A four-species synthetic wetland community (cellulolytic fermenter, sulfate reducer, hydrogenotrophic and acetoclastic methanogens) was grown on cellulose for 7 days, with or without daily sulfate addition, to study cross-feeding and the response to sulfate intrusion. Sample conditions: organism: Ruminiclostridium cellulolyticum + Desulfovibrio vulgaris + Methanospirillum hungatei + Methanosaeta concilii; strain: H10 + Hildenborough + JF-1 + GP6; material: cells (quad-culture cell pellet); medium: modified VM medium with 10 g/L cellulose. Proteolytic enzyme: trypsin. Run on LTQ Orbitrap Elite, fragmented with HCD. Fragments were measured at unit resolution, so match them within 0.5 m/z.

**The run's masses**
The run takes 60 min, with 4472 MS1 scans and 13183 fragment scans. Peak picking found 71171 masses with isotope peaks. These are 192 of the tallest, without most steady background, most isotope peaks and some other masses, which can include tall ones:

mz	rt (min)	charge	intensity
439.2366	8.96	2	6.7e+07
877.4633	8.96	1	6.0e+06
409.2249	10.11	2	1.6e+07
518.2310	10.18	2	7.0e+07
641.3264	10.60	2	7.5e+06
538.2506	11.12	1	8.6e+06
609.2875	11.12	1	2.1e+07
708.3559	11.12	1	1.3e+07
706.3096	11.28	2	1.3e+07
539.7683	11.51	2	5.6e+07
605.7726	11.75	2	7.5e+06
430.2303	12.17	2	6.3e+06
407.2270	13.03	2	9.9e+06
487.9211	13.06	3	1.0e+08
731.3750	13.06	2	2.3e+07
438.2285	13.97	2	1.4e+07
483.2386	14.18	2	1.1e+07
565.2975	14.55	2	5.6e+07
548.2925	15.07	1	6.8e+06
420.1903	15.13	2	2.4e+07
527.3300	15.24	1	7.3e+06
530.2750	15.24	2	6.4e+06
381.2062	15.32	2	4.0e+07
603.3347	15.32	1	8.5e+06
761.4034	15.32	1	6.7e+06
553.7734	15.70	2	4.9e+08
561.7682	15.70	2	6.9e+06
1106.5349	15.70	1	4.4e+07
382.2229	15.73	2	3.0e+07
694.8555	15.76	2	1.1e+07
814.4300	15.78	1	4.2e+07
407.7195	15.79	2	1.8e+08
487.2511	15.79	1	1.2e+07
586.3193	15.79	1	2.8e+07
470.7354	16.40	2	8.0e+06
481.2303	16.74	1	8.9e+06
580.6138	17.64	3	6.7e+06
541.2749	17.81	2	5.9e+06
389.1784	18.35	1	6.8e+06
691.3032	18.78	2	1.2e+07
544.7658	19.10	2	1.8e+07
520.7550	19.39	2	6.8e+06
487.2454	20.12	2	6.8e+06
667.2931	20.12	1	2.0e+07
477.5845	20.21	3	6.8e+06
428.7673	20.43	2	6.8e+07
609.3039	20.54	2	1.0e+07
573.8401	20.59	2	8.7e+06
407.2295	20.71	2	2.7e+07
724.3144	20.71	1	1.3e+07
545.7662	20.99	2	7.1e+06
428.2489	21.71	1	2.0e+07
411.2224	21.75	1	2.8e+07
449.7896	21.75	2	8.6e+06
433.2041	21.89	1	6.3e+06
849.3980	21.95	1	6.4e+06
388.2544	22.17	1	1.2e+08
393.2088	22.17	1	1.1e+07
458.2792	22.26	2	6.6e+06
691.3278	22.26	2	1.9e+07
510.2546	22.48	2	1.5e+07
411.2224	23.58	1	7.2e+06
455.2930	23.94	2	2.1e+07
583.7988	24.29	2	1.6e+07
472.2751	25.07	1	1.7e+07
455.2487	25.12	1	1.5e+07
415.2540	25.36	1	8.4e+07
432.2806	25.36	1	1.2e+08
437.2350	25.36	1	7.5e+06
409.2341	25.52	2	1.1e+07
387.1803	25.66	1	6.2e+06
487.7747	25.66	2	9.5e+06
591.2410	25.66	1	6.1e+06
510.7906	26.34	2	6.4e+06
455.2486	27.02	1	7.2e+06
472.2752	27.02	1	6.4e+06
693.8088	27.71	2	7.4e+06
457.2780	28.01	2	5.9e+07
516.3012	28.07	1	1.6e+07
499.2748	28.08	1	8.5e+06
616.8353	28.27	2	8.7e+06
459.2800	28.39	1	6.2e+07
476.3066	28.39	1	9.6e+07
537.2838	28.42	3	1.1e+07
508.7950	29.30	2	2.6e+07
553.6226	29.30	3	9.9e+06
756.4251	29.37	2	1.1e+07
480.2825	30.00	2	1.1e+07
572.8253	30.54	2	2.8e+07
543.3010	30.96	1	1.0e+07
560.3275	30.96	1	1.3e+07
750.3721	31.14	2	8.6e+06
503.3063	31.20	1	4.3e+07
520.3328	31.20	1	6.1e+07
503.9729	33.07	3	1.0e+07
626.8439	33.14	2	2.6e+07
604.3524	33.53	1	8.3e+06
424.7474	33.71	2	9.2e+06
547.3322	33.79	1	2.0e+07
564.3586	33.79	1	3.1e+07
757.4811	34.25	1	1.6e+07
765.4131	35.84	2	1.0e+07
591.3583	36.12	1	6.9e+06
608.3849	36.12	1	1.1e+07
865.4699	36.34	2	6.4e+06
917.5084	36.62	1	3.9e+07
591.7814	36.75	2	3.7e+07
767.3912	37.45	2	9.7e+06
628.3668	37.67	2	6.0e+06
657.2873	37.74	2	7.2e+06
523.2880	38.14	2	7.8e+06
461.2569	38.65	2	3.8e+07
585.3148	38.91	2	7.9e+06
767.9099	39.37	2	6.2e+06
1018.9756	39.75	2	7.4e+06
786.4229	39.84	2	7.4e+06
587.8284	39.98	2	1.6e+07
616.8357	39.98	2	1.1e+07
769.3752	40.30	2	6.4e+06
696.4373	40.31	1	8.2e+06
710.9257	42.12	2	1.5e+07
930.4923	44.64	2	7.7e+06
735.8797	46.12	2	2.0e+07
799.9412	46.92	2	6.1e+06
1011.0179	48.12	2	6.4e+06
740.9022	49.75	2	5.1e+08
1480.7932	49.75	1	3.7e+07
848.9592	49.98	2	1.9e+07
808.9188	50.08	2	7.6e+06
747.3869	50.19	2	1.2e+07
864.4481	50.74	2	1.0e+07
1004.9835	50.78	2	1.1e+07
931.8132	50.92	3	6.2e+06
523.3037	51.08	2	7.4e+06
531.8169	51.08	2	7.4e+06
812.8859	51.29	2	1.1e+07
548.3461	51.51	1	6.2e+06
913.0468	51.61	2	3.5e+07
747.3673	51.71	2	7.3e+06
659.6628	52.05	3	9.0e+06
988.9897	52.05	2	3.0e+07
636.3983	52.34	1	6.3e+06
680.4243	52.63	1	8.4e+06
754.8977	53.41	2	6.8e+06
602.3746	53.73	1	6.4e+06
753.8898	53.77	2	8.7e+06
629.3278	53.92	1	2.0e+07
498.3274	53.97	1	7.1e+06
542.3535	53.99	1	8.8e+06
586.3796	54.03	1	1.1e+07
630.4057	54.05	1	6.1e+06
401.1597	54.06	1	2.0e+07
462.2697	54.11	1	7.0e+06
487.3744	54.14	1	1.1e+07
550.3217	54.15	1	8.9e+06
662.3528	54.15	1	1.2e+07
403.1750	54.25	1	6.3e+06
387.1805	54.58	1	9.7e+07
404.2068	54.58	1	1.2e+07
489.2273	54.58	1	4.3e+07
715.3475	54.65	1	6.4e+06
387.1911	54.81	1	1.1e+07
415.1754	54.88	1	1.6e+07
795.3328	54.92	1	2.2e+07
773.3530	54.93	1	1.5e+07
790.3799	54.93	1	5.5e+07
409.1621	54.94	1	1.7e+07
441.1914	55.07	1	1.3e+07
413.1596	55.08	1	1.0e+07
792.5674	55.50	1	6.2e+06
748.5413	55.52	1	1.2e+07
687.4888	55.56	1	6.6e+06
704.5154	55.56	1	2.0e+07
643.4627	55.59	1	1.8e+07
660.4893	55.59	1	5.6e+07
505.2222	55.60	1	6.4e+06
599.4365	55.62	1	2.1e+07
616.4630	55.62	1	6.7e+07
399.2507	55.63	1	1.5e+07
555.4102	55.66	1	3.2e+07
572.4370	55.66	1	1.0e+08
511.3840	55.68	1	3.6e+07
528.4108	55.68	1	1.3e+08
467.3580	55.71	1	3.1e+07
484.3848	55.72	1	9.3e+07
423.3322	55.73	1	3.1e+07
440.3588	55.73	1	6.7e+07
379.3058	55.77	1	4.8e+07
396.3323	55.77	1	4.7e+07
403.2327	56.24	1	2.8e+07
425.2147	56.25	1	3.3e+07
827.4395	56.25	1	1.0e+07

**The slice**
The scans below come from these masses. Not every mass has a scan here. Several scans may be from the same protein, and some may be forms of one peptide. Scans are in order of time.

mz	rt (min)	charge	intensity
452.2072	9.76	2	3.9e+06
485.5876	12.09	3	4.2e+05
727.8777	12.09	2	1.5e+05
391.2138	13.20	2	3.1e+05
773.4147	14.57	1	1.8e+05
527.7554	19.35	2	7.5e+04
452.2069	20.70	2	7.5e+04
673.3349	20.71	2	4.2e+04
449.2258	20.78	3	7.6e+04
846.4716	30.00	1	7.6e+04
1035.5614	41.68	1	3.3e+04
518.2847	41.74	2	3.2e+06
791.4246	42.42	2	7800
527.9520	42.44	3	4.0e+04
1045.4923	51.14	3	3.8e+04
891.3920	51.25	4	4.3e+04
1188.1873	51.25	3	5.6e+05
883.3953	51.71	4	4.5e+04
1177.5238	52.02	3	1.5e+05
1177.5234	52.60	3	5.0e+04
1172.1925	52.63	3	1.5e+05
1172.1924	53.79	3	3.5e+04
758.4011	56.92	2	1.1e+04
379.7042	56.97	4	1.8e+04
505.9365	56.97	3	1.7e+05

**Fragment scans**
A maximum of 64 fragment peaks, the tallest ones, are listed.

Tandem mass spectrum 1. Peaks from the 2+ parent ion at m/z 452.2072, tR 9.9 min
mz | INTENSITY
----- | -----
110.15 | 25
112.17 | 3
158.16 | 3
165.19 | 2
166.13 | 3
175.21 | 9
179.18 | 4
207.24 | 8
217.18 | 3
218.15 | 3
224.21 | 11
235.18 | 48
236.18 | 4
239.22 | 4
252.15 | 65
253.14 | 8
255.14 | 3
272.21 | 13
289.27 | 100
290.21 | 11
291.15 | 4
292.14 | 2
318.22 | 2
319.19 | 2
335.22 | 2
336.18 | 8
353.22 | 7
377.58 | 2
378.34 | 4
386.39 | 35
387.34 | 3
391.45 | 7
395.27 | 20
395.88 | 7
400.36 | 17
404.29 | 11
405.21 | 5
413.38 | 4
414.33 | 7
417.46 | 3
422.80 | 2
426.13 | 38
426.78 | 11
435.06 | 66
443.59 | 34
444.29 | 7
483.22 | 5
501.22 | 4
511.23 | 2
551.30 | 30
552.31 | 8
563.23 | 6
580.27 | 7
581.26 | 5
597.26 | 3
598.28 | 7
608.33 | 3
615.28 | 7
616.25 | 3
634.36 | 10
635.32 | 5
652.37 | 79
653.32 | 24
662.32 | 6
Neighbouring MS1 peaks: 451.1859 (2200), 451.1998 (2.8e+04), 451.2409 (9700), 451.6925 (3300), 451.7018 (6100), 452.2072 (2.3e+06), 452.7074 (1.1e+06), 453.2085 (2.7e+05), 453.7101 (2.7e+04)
First choice: NHTFDNR (confident)
Marked peaks:
289.27  y2
652.37  y5
252.15  b2
235.18  b2-NH3
443.59  p-H2O²⁺
551.30  y4
110.15  H immonium
653.32  y5 M+1
395.27  y6²⁺
272.21  y2-NH3
404.29  y3
224.21  a2
634.36  y5-H2O
175.21  y1
552.31  y4 M+1
336.18  b3-NH3
598.28  b5-NH3
615.28  b5
353.22  b3
483.22  b4-NH3
597.26  b5-H2O
158.16  y1-NH3
616.25  b5 M+1
335.22  b3-H2O

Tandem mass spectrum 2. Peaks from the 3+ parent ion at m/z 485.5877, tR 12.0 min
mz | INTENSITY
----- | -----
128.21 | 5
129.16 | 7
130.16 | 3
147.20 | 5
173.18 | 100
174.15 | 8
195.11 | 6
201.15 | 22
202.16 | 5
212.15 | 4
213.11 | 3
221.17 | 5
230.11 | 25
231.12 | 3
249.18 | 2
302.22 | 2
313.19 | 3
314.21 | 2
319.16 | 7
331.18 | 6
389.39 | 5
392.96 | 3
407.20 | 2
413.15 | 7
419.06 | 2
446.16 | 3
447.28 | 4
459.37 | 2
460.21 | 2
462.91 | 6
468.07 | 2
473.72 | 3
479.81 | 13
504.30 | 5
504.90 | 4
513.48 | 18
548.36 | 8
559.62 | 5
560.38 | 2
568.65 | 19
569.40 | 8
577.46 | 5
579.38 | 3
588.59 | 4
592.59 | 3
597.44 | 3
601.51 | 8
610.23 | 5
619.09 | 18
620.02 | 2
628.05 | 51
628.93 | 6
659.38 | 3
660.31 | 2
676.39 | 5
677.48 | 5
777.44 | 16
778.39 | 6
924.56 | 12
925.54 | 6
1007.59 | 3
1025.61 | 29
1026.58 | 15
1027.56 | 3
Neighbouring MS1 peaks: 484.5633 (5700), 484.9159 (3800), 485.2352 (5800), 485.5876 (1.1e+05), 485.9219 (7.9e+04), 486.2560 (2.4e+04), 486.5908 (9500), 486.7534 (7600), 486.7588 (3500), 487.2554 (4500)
First choice: TVTQTFTQTKGDK (confident)
Marked peaks:
173.18  a2
628.05  y11²⁺
1025.61  y9
201.15  b2
568.65  b10²⁺ or y10-H2O²⁺
513.48  y9²⁺
619.09  y11-H2O²⁺
777.44  y7
1026.58  y9 M+1
479.81  p-H2O³⁺
924.56  y8
548.36  y5
129.16  y1-H2O
319.16  y3
778.39  y7 M+1
925.54  y8 M+1
462.91  y8²⁺
147.20  y1
389.39  y7²⁺
577.46  y10²⁺
676.39  y6
447.28  y4
1007.59  y9-H2O
597.44  b11²⁺
302.22  b3

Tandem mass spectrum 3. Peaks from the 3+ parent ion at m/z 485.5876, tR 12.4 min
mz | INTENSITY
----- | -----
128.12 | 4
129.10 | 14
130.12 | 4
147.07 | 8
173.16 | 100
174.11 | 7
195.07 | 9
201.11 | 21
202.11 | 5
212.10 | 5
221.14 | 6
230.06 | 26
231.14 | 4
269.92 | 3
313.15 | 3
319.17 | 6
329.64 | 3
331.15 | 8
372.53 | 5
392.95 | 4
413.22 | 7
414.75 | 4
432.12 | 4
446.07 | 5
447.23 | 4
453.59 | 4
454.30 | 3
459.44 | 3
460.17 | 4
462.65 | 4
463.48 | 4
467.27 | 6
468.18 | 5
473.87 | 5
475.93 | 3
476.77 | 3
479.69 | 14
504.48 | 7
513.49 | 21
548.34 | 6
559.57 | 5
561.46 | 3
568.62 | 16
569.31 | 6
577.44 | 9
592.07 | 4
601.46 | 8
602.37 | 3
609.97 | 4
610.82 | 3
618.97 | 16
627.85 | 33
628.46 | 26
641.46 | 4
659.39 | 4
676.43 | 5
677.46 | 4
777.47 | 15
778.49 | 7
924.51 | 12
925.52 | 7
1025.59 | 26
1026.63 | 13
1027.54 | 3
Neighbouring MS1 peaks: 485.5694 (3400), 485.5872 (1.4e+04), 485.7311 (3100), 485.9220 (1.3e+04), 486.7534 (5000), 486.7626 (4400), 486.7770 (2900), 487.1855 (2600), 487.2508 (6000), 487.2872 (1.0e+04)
Same precursor as scan 2 and at about the same time. Recurring here: scan 2's y5, y6, y7, y8, y9, y9²⁺, y10²⁺ and y11²⁺.
First choice: TVTQTFTQTKGDK (confident)
Marked peaks:
173.16  a2
627.85  y11²⁺
1025.59  y9
201.11  b2
513.49  y9²⁺
618.97  y11-H2O²⁺
777.47  y7
129.10  y1-H2O
479.69  p-H2O³⁺
1026.63  y9 M+1
924.51  y8
577.44  y10²⁺
147.07  y1
925.52  y8 M+1
778.49  y7 M+1
319.17  y3
548.34  y5
676.43  y6
659.39  y6-NH3

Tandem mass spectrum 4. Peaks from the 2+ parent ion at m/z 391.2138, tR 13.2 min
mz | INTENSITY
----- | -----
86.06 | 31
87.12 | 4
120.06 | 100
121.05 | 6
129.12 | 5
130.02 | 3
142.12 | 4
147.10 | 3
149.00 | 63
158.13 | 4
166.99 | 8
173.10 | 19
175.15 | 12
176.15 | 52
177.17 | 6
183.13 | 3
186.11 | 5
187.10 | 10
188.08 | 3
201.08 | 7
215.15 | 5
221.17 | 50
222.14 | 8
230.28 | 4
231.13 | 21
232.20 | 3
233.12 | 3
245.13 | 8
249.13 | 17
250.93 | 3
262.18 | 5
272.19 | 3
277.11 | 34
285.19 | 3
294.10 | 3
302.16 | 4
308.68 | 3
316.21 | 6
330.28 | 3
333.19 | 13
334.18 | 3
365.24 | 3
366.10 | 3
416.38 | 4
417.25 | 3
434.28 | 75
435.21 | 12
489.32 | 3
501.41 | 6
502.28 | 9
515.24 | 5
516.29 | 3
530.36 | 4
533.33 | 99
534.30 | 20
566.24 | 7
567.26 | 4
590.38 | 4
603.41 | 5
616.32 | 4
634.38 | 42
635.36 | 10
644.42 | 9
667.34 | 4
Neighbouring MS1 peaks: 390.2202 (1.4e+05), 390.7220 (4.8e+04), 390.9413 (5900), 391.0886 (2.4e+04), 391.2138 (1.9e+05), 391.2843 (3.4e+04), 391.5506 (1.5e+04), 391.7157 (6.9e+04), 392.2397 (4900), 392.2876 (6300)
First choice: FTVTASR (confident)
Marked peaks:
533.33  y5
434.28  y4
221.17  a2
634.38  y6
231.13  b2-H2O
534.30  y5 M+1
249.13  b2
333.19  y3
435.21  y4 M+1
175.15  y1
635.36  y6 M+1
502.28  b5-H2O
245.13  y2-NH3
316.21  y3-NH3
262.18  y2
158.13  y1-NH3
616.32  y6-H2O
330.28  b3-H2O

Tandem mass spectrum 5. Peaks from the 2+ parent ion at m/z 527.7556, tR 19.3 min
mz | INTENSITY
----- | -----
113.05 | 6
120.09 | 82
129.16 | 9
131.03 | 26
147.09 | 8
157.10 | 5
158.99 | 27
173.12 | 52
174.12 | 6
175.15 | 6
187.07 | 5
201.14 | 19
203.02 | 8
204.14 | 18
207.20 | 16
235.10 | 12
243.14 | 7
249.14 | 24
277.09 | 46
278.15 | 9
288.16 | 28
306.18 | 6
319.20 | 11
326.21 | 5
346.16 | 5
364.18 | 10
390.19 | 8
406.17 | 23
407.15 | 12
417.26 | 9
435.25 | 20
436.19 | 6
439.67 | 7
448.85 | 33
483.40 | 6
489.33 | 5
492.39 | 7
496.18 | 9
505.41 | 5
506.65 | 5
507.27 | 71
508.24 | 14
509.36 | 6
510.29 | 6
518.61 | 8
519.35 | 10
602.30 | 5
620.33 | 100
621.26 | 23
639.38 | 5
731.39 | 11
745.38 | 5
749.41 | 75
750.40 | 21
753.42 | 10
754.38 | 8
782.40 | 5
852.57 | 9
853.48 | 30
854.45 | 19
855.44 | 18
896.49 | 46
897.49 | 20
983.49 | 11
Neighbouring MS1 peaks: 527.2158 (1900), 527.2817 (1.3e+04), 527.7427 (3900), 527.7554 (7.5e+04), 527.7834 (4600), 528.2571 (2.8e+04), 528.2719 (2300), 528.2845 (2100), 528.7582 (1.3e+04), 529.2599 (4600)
First choice: ASFEITSDGK (confident)
Marked peaks:
620.33  y6
120.09  F immonium
749.41  y7
507.27  y5
896.49  y8
448.85  y8²⁺
288.16  b3-H2O
158.99  b2
131.03  a2
406.17  y4
621.26  y6 M+1
750.40  y7 M+1
897.49  y8 M+1
435.25  b4
204.14  y2
508.24  y5 M+1
731.39  y7-H2O
983.49  y9
319.20  y3
129.16  y1-H2O
417.26  b4-H2O
518.61  p-H2O²⁺
147.09  y1
492.39  y9²⁺
436.19  b4 M+1
306.18  b3
602.30  y6-H2O
187.07  y2-NH3
489.33  y5-H2O

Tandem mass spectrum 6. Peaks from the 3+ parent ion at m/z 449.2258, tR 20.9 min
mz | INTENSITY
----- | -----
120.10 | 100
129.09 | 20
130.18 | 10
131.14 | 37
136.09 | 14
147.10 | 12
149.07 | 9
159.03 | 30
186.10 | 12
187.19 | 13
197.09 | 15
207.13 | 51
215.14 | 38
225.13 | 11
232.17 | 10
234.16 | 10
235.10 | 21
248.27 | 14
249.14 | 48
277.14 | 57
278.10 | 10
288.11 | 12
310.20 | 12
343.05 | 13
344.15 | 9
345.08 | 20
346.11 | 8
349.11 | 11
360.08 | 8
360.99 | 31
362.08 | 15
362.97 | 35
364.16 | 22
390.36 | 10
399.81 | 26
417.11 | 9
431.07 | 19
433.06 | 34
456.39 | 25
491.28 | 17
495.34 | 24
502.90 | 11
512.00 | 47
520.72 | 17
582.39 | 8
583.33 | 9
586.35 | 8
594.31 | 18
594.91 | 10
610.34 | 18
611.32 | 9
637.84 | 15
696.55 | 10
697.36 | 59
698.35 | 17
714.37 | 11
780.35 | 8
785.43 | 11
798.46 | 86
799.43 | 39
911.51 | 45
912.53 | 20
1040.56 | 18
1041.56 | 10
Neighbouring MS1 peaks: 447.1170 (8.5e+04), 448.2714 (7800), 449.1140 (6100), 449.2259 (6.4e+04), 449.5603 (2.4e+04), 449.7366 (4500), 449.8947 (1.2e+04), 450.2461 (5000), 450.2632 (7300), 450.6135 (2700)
Relative to scan 5, the neutral mass is about 291.16 Da heavier. The peaks in common include that scan's b2 and y1. Shifted by that mass: that scan's y2 to 495.34 (y4 here), y3 to 610.34 (y5 here), y4 to 697.36 (y6 here), y5 to 798.46 (y7 here), y6 to 911.51 (y8 here).
First choice: ASFEITSDGKYK (confident)
Marked peaks:
120.10  F immonium
798.46  y7
697.36  y6
911.51  y8
799.43  y7 M+1
131.14  a2
159.03  b2
399.81  y7²⁺
456.39  y8²⁺
495.34  y4
129.09  y1-H2O
912.53  y8 M+1
610.34  y5
594.31  y10²⁺
1040.56  y9
698.35  y6 M+1
520.72  y9²⁺
637.84  y11²⁺
248.27  y4²⁺
136.09  Y immonium
310.20  y2
147.10  y1
349.11  y6²⁺
1041.56  y9 M+1
417.11  b4-H2O or b8-H2O²⁺
611.32  y5 M+1
780.35  y7-H2O

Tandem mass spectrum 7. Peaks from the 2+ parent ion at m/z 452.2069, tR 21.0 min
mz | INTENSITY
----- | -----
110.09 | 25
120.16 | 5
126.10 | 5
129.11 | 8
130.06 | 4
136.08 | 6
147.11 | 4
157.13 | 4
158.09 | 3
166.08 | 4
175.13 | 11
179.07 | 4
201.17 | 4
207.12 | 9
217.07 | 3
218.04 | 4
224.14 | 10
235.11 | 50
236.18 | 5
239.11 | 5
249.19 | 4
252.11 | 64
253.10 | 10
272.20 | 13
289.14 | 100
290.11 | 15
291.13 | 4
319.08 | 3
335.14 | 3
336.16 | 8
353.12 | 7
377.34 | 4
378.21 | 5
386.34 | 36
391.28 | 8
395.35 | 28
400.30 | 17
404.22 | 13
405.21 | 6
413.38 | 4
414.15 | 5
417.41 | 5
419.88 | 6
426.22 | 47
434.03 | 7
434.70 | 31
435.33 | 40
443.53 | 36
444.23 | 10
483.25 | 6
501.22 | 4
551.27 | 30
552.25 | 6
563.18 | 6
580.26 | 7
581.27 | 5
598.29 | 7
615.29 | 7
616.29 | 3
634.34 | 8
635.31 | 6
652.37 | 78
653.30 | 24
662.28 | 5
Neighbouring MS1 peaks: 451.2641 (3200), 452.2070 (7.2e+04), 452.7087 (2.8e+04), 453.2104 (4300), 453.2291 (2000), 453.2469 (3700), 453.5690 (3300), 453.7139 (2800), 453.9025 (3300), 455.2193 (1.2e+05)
The same precursor as scan 1, but 11 min later. The peaks in common include scan 1's b3, b5, y1, y2, y3, y4, y5 and y6²⁺.
First choice: NHTFDNR (confident)
Marked peaks:
289.14  y2
652.37  y5
252.11  b2
235.11  b2-NH3
443.53  p-H2O²⁺
551.27  y4
395.35  y6²⁺
110.09  H immonium
653.30  y5 M+1
404.22  y3
272.20  y2-NH3
175.13  y1
224.14  a2
336.16  b3-NH3
634.34  y5-H2O
598.29  b5-NH3
615.29  b5
353.12  b3
483.25  b4-NH3
552.25  y4 M+1
120.16  F immonium
157.13  y1-H2O
335.14  b3-H2O
616.29  b5 M+1

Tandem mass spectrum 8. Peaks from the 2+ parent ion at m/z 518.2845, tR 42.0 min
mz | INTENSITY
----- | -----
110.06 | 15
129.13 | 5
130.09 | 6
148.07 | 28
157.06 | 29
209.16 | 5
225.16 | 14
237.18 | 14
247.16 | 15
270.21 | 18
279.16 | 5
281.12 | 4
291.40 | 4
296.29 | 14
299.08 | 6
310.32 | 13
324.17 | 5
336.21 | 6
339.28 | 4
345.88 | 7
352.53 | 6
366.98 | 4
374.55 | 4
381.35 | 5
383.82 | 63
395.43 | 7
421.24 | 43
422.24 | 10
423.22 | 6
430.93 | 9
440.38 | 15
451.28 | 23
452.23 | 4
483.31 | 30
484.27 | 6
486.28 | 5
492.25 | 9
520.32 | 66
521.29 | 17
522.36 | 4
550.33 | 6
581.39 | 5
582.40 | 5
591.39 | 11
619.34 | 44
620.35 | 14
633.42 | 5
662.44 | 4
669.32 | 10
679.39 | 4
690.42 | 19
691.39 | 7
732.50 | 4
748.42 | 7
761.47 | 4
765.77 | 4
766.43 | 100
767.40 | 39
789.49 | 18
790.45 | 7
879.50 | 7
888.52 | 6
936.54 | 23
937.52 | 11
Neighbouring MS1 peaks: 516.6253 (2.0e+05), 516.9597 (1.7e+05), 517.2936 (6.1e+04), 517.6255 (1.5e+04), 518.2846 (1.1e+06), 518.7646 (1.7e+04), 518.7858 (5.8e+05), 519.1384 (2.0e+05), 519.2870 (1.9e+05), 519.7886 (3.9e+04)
First choice: VGLPWHVVE (confident)
Marked peaks:
766.43  y6
383.82  y6²⁺
767.40  y6 M+1
483.31  y4
157.06  b2
148.07  y1
936.54  y8
690.42  b6
789.49  b7
270.21  b3
110.06  H immonium
440.38  y7²⁺
247.16  y2
937.52  y8 M+1
669.32  y5
691.39  b6 M+1
748.42  y6-H2O
879.50  y7
790.45  b7 M+1
888.52  b8
130.09  y1-H2O
484.27  y4 M+1
129.13  a2
761.47  a7
662.44  a6
339.28  a4

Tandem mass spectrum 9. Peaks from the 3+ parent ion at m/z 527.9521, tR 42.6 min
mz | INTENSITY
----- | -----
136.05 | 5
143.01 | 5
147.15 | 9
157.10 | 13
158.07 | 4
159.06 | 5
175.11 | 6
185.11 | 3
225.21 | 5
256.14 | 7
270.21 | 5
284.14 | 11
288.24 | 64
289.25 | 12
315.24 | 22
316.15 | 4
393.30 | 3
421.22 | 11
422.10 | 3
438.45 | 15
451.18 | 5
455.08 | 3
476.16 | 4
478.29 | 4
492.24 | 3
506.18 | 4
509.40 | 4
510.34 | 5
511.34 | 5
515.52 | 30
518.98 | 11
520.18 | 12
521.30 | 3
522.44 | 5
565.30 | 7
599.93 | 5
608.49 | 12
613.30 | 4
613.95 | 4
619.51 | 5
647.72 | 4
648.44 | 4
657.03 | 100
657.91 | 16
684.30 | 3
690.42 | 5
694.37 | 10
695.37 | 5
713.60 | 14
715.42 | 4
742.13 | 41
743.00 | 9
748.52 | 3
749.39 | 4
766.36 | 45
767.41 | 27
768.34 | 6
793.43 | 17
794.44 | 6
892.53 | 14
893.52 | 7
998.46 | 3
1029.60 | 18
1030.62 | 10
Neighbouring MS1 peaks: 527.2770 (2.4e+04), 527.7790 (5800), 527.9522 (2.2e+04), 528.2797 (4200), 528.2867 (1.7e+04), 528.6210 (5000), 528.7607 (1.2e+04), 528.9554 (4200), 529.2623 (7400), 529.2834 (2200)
Relative to scan 8, the neutral mass is about 546.28 Da heavier. Shared peaks include that scan's b2, b3 and b6. Shifted by that mass, divided by the ion's charge: that scan's y1 to 694.37 (y6 here), y2 to 793.43 (y7 here), y4 to 1029.60 (y9 here), y6²⁺ to 657.03 (y11²⁺ here), y7²⁺ to 713.60 (y12²⁺ here).
First choice: VGLPWHVVESYPAK (confident)
Marked peaks:
657.03  y11²⁺
742.13  y13²⁺
515.52  y9²⁺
315.24  y3
1029.60  y9
793.43  y7
438.45  y11³⁺ or y8-NH3²⁺
892.53  y8
713.60  y12²⁺
157.10  b2
608.49  y10²⁺
694.37  y6
1030.62  y9 M+1
147.15  y1
893.52  y8 M+1
565.30  y5
794.44  y7 M+1
136.05  Y immonium
159.06  W immonium
270.21  b3
690.42  b6
695.37  y6 M+1
478.29  y4
509.40  b9²⁺

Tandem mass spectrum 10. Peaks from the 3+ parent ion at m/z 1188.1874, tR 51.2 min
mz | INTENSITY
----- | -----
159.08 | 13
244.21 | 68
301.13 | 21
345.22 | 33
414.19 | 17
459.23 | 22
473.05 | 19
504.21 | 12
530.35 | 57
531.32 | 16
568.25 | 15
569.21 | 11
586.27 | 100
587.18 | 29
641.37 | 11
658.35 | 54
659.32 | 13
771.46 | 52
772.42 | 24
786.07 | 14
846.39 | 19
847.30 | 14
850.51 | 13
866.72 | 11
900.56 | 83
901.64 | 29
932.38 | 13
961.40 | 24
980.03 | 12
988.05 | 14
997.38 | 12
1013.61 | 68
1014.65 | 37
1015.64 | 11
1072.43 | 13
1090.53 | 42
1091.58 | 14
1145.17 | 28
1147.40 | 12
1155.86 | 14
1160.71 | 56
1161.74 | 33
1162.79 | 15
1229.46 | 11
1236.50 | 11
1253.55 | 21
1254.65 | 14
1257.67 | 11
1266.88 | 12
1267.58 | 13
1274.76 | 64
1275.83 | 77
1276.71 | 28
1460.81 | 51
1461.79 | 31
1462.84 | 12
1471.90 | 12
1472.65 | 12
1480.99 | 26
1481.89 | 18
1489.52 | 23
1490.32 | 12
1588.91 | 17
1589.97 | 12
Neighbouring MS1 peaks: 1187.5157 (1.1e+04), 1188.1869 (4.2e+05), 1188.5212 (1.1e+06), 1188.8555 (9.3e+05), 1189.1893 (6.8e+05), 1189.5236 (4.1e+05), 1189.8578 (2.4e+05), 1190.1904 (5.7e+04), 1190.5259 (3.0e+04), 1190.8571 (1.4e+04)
First choice: IGDQGDPYDEYW(+31.99)NM(+15.99)NQQWNFLELQANTPK (probable)
Marked peaks:
586.27  b6
900.56  y8
1275.83  b20²⁺
244.21  y2
1013.61  y9
1274.76  y11
530.35  y5
1160.71  y10
658.35  y6
771.46  y7
1460.81  y12
1090.53  b10
1014.65  y9 M+1
345.22  y3
1161.74  y10 M+1
1461.79  y12 M+1
587.18  b6 M+1
901.64  y8 M+1
1145.17  b18²⁺
772.42  y7 M+1
961.40  b9
1489.52  y23²⁺
459.23  y4
1253.55  b11
846.39  b8
414.19  b4
1588.91  y13
531.32  y5 M+1
568.25  b6-H2O
1155.86  y18²⁺
1254.65  b11 M+1
1091.58  b10 M+1
988.05  b16²⁺
159.08  W immonium
659.32  y6 M+1
1072.43  b10-H2O
1589.97  y13 M+1
1236.50  b11-NH3
641.37  y6-NH3
866.72  b14²⁺
1257.67  y11-NH3

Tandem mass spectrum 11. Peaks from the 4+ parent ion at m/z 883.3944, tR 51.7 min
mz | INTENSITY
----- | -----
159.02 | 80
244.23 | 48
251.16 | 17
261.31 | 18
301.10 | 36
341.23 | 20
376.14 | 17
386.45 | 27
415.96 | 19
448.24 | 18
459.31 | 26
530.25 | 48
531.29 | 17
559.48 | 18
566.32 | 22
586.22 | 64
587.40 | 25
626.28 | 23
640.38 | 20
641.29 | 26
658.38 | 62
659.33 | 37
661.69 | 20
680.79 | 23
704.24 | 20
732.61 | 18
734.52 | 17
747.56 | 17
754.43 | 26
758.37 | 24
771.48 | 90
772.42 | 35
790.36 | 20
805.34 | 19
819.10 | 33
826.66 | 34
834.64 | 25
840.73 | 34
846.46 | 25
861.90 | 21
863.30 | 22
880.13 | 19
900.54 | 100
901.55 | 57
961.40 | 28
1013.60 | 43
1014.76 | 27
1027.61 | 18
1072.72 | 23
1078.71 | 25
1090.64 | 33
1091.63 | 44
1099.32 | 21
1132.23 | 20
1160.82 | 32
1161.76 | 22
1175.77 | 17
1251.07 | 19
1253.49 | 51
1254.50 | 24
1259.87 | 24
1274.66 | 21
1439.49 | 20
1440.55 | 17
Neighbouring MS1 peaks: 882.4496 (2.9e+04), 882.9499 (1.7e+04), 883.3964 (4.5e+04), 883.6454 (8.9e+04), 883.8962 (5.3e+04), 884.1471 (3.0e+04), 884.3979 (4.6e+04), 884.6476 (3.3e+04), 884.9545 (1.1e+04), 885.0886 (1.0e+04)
Relative to scan 10, the neutral mass is about 31.99 Da lighter. The peaks in common include that scan's y4, y5, y6, y7, y8, y9, y10 and y11. Moved by the same mass, divided by the ion's charge: scan 10's b20²⁺ to 1259.87.
First choice: IGDQGDPYDEYWNM(+15.99)NQQWNFLELQANTPK (confident)
Marked peaks:
900.54  y8
771.48  y7
159.02  W immonium
586.22  b6
658.38  y6
901.55  y8 M+1
1253.49  b11
530.25  y5
244.23  y2
1013.60  y9
772.42  y7 M+1
1160.82  y10
961.40  b9
386.45  y7²⁺
1014.76  y9 M+1
459.31  y4
641.29  y6-NH3
754.43  y7-NH3
846.46  b8
587.40  b6 M+1
1254.50  b11 M+1
1259.87  b20²⁺
1161.76  y10 M+1
1274.66  y11
640.38  y6-H2O
1439.49  b12
531.29  y5 M+1
1440.55  b12 M+1

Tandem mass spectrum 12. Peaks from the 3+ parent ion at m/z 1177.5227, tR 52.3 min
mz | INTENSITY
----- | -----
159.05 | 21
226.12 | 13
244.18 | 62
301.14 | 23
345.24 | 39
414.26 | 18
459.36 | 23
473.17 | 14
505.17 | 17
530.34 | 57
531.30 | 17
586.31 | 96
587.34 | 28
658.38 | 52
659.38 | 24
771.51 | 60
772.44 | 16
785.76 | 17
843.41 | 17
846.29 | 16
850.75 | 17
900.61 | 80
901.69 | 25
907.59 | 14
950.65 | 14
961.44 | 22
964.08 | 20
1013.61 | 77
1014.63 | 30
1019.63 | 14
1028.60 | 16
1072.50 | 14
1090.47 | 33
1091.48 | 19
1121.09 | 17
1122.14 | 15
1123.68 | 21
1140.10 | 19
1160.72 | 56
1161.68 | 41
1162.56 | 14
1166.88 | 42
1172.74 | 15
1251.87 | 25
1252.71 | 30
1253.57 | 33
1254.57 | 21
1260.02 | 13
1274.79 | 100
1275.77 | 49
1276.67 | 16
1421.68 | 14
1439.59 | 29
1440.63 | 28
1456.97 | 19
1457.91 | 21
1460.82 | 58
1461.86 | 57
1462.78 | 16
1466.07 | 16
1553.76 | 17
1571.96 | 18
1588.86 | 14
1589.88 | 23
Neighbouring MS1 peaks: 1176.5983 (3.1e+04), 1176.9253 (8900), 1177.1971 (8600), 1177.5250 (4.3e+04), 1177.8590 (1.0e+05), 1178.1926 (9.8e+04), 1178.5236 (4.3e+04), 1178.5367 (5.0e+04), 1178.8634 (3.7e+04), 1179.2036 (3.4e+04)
Same neutral mass as scan 11, in a different charge state. Shared peaks include that scan's y4, y5, y6, y7, y8, y9, y10 and y11.
First choice: IGDQGDPYDEYWNM(+15.99)NQQWNFLELQANTPK (confident)
Marked peaks:
1274.79  y11
586.31  b6
900.61  y8
1013.61  y9
244.18  y2
771.51  y7
1460.82  y12
1461.86  y12 M+1
530.34  y5
1160.72  y10
658.38  y6
1275.77  y11 M+1
1161.68  y10 M+1
345.24  y3
1253.57  b11
1090.47  b10
1014.63  y9 M+1
1439.59  b12
587.34  b6 M+1
1440.63  b12 M+1
901.69  y8 M+1
659.38  y6 M+1
459.36  y4
961.44  b9
1254.57  b11 M+1
159.05  W immonium
1091.48  b10 M+1
414.26  b4
850.75  b14²⁺ or y14-NH3²⁺
531.30  y5 M+1
1553.76  b13
772.44  y7 M+1
846.29  b8
1588.86  y13
1072.50  b10-H2O
1421.68  b12-H2O
226.12  y2-H2O

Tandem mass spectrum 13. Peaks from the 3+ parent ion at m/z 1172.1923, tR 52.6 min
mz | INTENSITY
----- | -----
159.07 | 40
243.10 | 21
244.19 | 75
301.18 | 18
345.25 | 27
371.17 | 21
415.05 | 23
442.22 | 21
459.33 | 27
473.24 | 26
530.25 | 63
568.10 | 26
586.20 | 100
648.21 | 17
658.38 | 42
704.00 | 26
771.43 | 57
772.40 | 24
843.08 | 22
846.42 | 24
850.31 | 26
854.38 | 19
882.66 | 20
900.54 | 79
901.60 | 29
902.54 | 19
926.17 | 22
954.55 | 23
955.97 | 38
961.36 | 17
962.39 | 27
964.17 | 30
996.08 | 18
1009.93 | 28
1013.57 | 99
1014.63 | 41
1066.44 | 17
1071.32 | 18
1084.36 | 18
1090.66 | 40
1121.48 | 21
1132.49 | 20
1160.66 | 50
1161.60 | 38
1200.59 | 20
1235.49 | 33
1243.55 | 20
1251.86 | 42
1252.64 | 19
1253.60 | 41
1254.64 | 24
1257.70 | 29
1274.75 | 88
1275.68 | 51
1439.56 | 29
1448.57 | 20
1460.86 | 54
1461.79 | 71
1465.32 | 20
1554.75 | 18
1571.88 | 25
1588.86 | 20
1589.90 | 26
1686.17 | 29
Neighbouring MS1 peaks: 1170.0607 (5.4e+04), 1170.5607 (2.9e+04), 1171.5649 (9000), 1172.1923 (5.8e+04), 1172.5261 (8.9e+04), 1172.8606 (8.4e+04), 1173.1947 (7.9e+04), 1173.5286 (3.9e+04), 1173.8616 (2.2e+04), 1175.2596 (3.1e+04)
Compared with scan 12, this peptide measures about 15.99 Da lighter. Recurring here: that scan's y6, y7, y8, y9, y10, y11, y12 and y13.
First choice: IGDQGDPYDEYWNMNQQWNFLELQANTPK (confident)
Marked peaks:
586.20  b6
1013.57  y9
1274.75  y11
900.54  y8
244.19  y2
530.25  y5
771.43  y7
1460.86  y12
1275.68  y11 M+1
1160.66  y10
658.38  y6
1251.86  b20²⁺
1253.60  b11
1014.63  y9 M+1
159.07  W immonium
1161.60  y10 M+1
1235.49  b11-H2O
964.17  b16²⁺
1257.70  y11-NH3
1439.56  b12
901.60  y8 M+1
345.25  y3
459.33  y4
1571.88  y13-NH3
846.42  b8
1254.64  b11 M+1
772.40  y7 M+1
843.08  b14²⁺
442.22  y4-NH3
1465.32  y23²⁺
1588.86  y13
961.36  b9

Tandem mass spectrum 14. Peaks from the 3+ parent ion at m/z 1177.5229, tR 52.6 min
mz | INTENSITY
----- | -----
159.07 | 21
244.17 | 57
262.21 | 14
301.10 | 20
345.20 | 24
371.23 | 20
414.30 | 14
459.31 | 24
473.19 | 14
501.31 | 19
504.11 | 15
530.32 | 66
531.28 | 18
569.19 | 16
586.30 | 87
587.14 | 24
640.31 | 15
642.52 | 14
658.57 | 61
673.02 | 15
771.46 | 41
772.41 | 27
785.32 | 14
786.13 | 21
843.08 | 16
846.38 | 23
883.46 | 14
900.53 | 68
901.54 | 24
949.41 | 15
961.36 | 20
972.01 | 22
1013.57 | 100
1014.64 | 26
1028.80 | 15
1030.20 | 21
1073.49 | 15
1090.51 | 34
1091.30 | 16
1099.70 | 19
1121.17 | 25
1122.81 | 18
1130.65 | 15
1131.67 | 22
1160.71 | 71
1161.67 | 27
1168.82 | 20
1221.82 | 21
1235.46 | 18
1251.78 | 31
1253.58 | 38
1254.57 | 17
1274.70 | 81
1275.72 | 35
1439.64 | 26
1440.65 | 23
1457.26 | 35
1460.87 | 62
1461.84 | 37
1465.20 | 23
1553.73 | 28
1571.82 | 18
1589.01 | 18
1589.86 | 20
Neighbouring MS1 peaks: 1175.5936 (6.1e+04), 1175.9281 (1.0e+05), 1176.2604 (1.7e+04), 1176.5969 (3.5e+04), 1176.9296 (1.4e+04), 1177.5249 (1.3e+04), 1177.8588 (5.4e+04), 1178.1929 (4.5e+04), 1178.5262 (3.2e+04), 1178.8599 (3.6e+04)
Same precursor as scan 12 and at about the same time. The peaks in common include that scan's y6, y7, y8, y9, y10, y11, y12 and y13.
First choice: IGDQGDPYDEYWNM(+15.99)NQQWNFLELQANTPK (confident)
Marked peaks:
1013.57  y9
586.30  b6
1274.70  y11
1160.71  y10
900.53  y8
530.32  y5
1460.87  y12
658.57  y6
244.17  y2
771.46  y7
1253.58  b11
1461.84  y12 M+1
1275.72  y11 M+1
1090.51  b10
1553.73  b13
1161.67  y10 M+1
1014.64  y9 M+1
1439.64  b12
459.31  y4
587.14  b6 M+1
345.20  y3
901.54  y8 M+1
846.38  b8
1440.65  b12 M+1
972.01  b16²⁺
159.07  W immonium
961.36  b9
1589.86  y13 M+1
1589.01  y13
1571.82  y13-NH3
531.28  y5 M+1
1235.46  b11-H2O
1254.57  b11 M+1
569.19  b6-NH3
1073.49  b10-NH3
1130.65  y18-H2O²⁺
640.31  y6-H2O
883.46  y8-NH3
414.30  b4

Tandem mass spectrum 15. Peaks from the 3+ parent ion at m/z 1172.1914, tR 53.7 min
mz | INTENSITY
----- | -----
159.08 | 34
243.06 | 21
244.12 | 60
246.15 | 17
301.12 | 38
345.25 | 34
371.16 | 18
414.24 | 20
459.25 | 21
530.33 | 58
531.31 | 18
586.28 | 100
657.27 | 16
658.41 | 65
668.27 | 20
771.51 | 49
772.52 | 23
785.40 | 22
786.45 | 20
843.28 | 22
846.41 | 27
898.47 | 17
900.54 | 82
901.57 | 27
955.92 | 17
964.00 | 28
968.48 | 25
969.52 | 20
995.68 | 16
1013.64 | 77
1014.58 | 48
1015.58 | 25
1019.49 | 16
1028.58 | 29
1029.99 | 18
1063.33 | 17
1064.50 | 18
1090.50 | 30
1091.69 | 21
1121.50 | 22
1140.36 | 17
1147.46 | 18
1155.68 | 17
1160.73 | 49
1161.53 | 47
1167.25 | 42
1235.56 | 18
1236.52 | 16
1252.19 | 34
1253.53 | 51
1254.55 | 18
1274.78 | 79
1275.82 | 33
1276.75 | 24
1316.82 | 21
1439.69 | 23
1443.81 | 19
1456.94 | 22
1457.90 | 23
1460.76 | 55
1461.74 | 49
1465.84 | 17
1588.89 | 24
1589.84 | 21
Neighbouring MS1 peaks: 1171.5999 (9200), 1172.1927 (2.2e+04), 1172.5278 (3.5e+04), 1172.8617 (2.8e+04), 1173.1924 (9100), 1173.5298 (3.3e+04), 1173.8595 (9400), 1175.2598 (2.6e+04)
Same precursor as scan 13. Recurring here: scan 13's y6, y7, y8, y9, y10, y11, y12 and y13.
First choice: IGDQGDPYDEYWNMNQQWNFLELQANTPK (confident)
Marked peaks:
586.28  b6
900.54  y8
1274.78  y11
1013.64  y9
658.41  y6
244.12  y2
530.33  y5
1460.76  y12
1253.53  b11
771.51  y7
1160.73  y10
1461.74  y12 M+1
1014.58  y9 M+1
159.08  W immonium
345.25  y3
1275.82  y11 M+1
1090.50  b10
964.00  b16²⁺
846.41  b8
901.57  y8 M+1
1588.89  y13
772.52  y7 M+1
1439.69  b12
843.28  b14²⁺
1091.69  b10 M+1
459.25  y4
1589.84  y13 M+1
414.24  b4
1443.81  y12-NH3
1254.55  b11 M+1
531.31  y5 M+1
1235.56  b11-H2O
995.68  y9-H2O

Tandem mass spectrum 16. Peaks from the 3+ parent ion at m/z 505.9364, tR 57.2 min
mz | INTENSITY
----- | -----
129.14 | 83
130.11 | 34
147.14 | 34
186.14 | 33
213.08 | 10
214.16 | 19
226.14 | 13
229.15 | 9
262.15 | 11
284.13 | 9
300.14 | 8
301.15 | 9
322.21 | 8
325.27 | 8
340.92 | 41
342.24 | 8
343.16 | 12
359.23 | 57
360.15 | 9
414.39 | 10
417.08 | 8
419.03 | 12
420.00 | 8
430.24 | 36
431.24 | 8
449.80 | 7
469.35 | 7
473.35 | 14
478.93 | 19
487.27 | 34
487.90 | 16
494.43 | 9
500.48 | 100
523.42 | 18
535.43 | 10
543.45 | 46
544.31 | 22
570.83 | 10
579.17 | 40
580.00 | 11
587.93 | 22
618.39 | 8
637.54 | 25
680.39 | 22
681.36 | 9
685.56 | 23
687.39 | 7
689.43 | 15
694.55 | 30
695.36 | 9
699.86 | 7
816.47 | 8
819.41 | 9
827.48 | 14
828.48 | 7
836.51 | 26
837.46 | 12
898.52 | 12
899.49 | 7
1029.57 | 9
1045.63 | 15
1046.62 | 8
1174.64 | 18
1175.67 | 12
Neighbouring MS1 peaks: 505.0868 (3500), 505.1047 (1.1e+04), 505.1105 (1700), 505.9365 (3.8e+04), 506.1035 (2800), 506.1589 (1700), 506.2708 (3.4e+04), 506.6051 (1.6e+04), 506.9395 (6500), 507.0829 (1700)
First choice: KNVEFAFHLAPDK (confident)
Marked peaks:
129.14  y1-H2O
359.23  y3
543.45  y5
340.92  y6²⁺
579.17  b10²⁺
430.24  y4
487.27  b8²⁺
147.14  y1
694.55  y12²⁺
836.51  b7
637.54  y11²⁺
685.56  b12²⁺ or y12-H2O²⁺
680.39  y6
587.93  y10²⁺
544.31  y5 M+1
523.42  y9²⁺
1174.64  y10
689.43  b6
1045.63  y9
827.48  y7
226.14  b2-NH3
898.52  y8
1175.67  y10 M+1
837.46  b7 M+1
419.03  b7²⁺ or b11³⁺
262.15  y2
414.39  y7²⁺
360.15  y3 M+1
819.41  b7-NH3
681.36  y6 M+1
342.24  b3
325.27  b3-NH3 or b8³⁺
618.39  b5
1046.62  y9 M+1
431.24  y4 M+1
828.48  y7 M+1
899.49  y8 M+1
449.80  y8²⁺

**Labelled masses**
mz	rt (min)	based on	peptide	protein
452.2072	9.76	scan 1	NHTFDNR	Glucanase (B8I7V4)
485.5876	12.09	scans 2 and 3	TVTQTFTQTKGDK	Glucanase (B8I7V4)
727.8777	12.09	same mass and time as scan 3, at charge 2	TVTQTFTQTKGDK	Glucanase (B8I7V4)
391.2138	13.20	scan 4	FTVTASR	Glucanase (B8I7V4)
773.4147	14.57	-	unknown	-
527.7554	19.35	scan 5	ASFEITSDGK	Glucanase (B8I7V4)
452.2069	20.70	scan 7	NHTFDNR	Glucanase (B8I7V4)
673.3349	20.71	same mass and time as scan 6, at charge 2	ASFEITSDGKYK	Glucanase (B8I7V4)
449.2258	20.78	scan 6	ASFEITSDGKYK	Glucanase (B8I7V4)
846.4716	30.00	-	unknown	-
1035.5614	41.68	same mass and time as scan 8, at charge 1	VGLPWHVVE	Glucanase (B8I7V4)
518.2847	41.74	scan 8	VGLPWHVVE	Glucanase (B8I7V4)
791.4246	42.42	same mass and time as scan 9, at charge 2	VGLPWHVVESYPAK	Glucanase (B8I7V4)
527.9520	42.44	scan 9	VGLPWHVVESYPAK	Glucanase (B8I7V4)
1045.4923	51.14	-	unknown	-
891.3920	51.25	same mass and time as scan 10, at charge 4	IGDQGDPYDEYW(+31.99)NM(+15.99)NQQWNFLELQANTPK	Glucanase (B8I7V4)
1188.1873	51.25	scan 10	IGDQGDPYDEYW(+31.99)NM(+15.99)NQQWNFLELQANTPK	Glucanase (B8I7V4)
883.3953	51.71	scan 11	IGDQGDPYDEYWNM(+15.99)NQQWNFLELQANTPK	Glucanase (B8I7V4)
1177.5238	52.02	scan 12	IGDQGDPYDEYWNM(+15.99)NQQWNFLELQANTPK	Glucanase (B8I7V4)
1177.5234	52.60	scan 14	IGDQGDPYDEYWNM(+15.99)NQQWNFLELQANTPK	Glucanase (B8I7V4)
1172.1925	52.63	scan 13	IGDQGDPYDEYWNMNQQWNFLELQANTPK	Glucanase (B8I7V4)
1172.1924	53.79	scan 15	IGDQGDPYDEYWNMNQQWNFLELQANTPK	Glucanase (B8I7V4)
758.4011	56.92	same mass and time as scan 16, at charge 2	KNVEFAFHLAPDK	Glucanase (B8I7V4)
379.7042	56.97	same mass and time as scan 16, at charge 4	KNVEFAFHLAPDK	Glucanase (B8I7V4)
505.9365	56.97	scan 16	KNVEFAFHLAPDK	Glucanase (B8I7V4)

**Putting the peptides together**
- Scans 1, 2, 3, 4, 5, 6, 7, 8, 9, 10, 11, 12, 13, 14, 15 and 16: 9 peptides of Glucanase (Ccel_0732, B8I7V4). These scans cover residues 38-70, 106-112 and 120-174 of its 885 residues.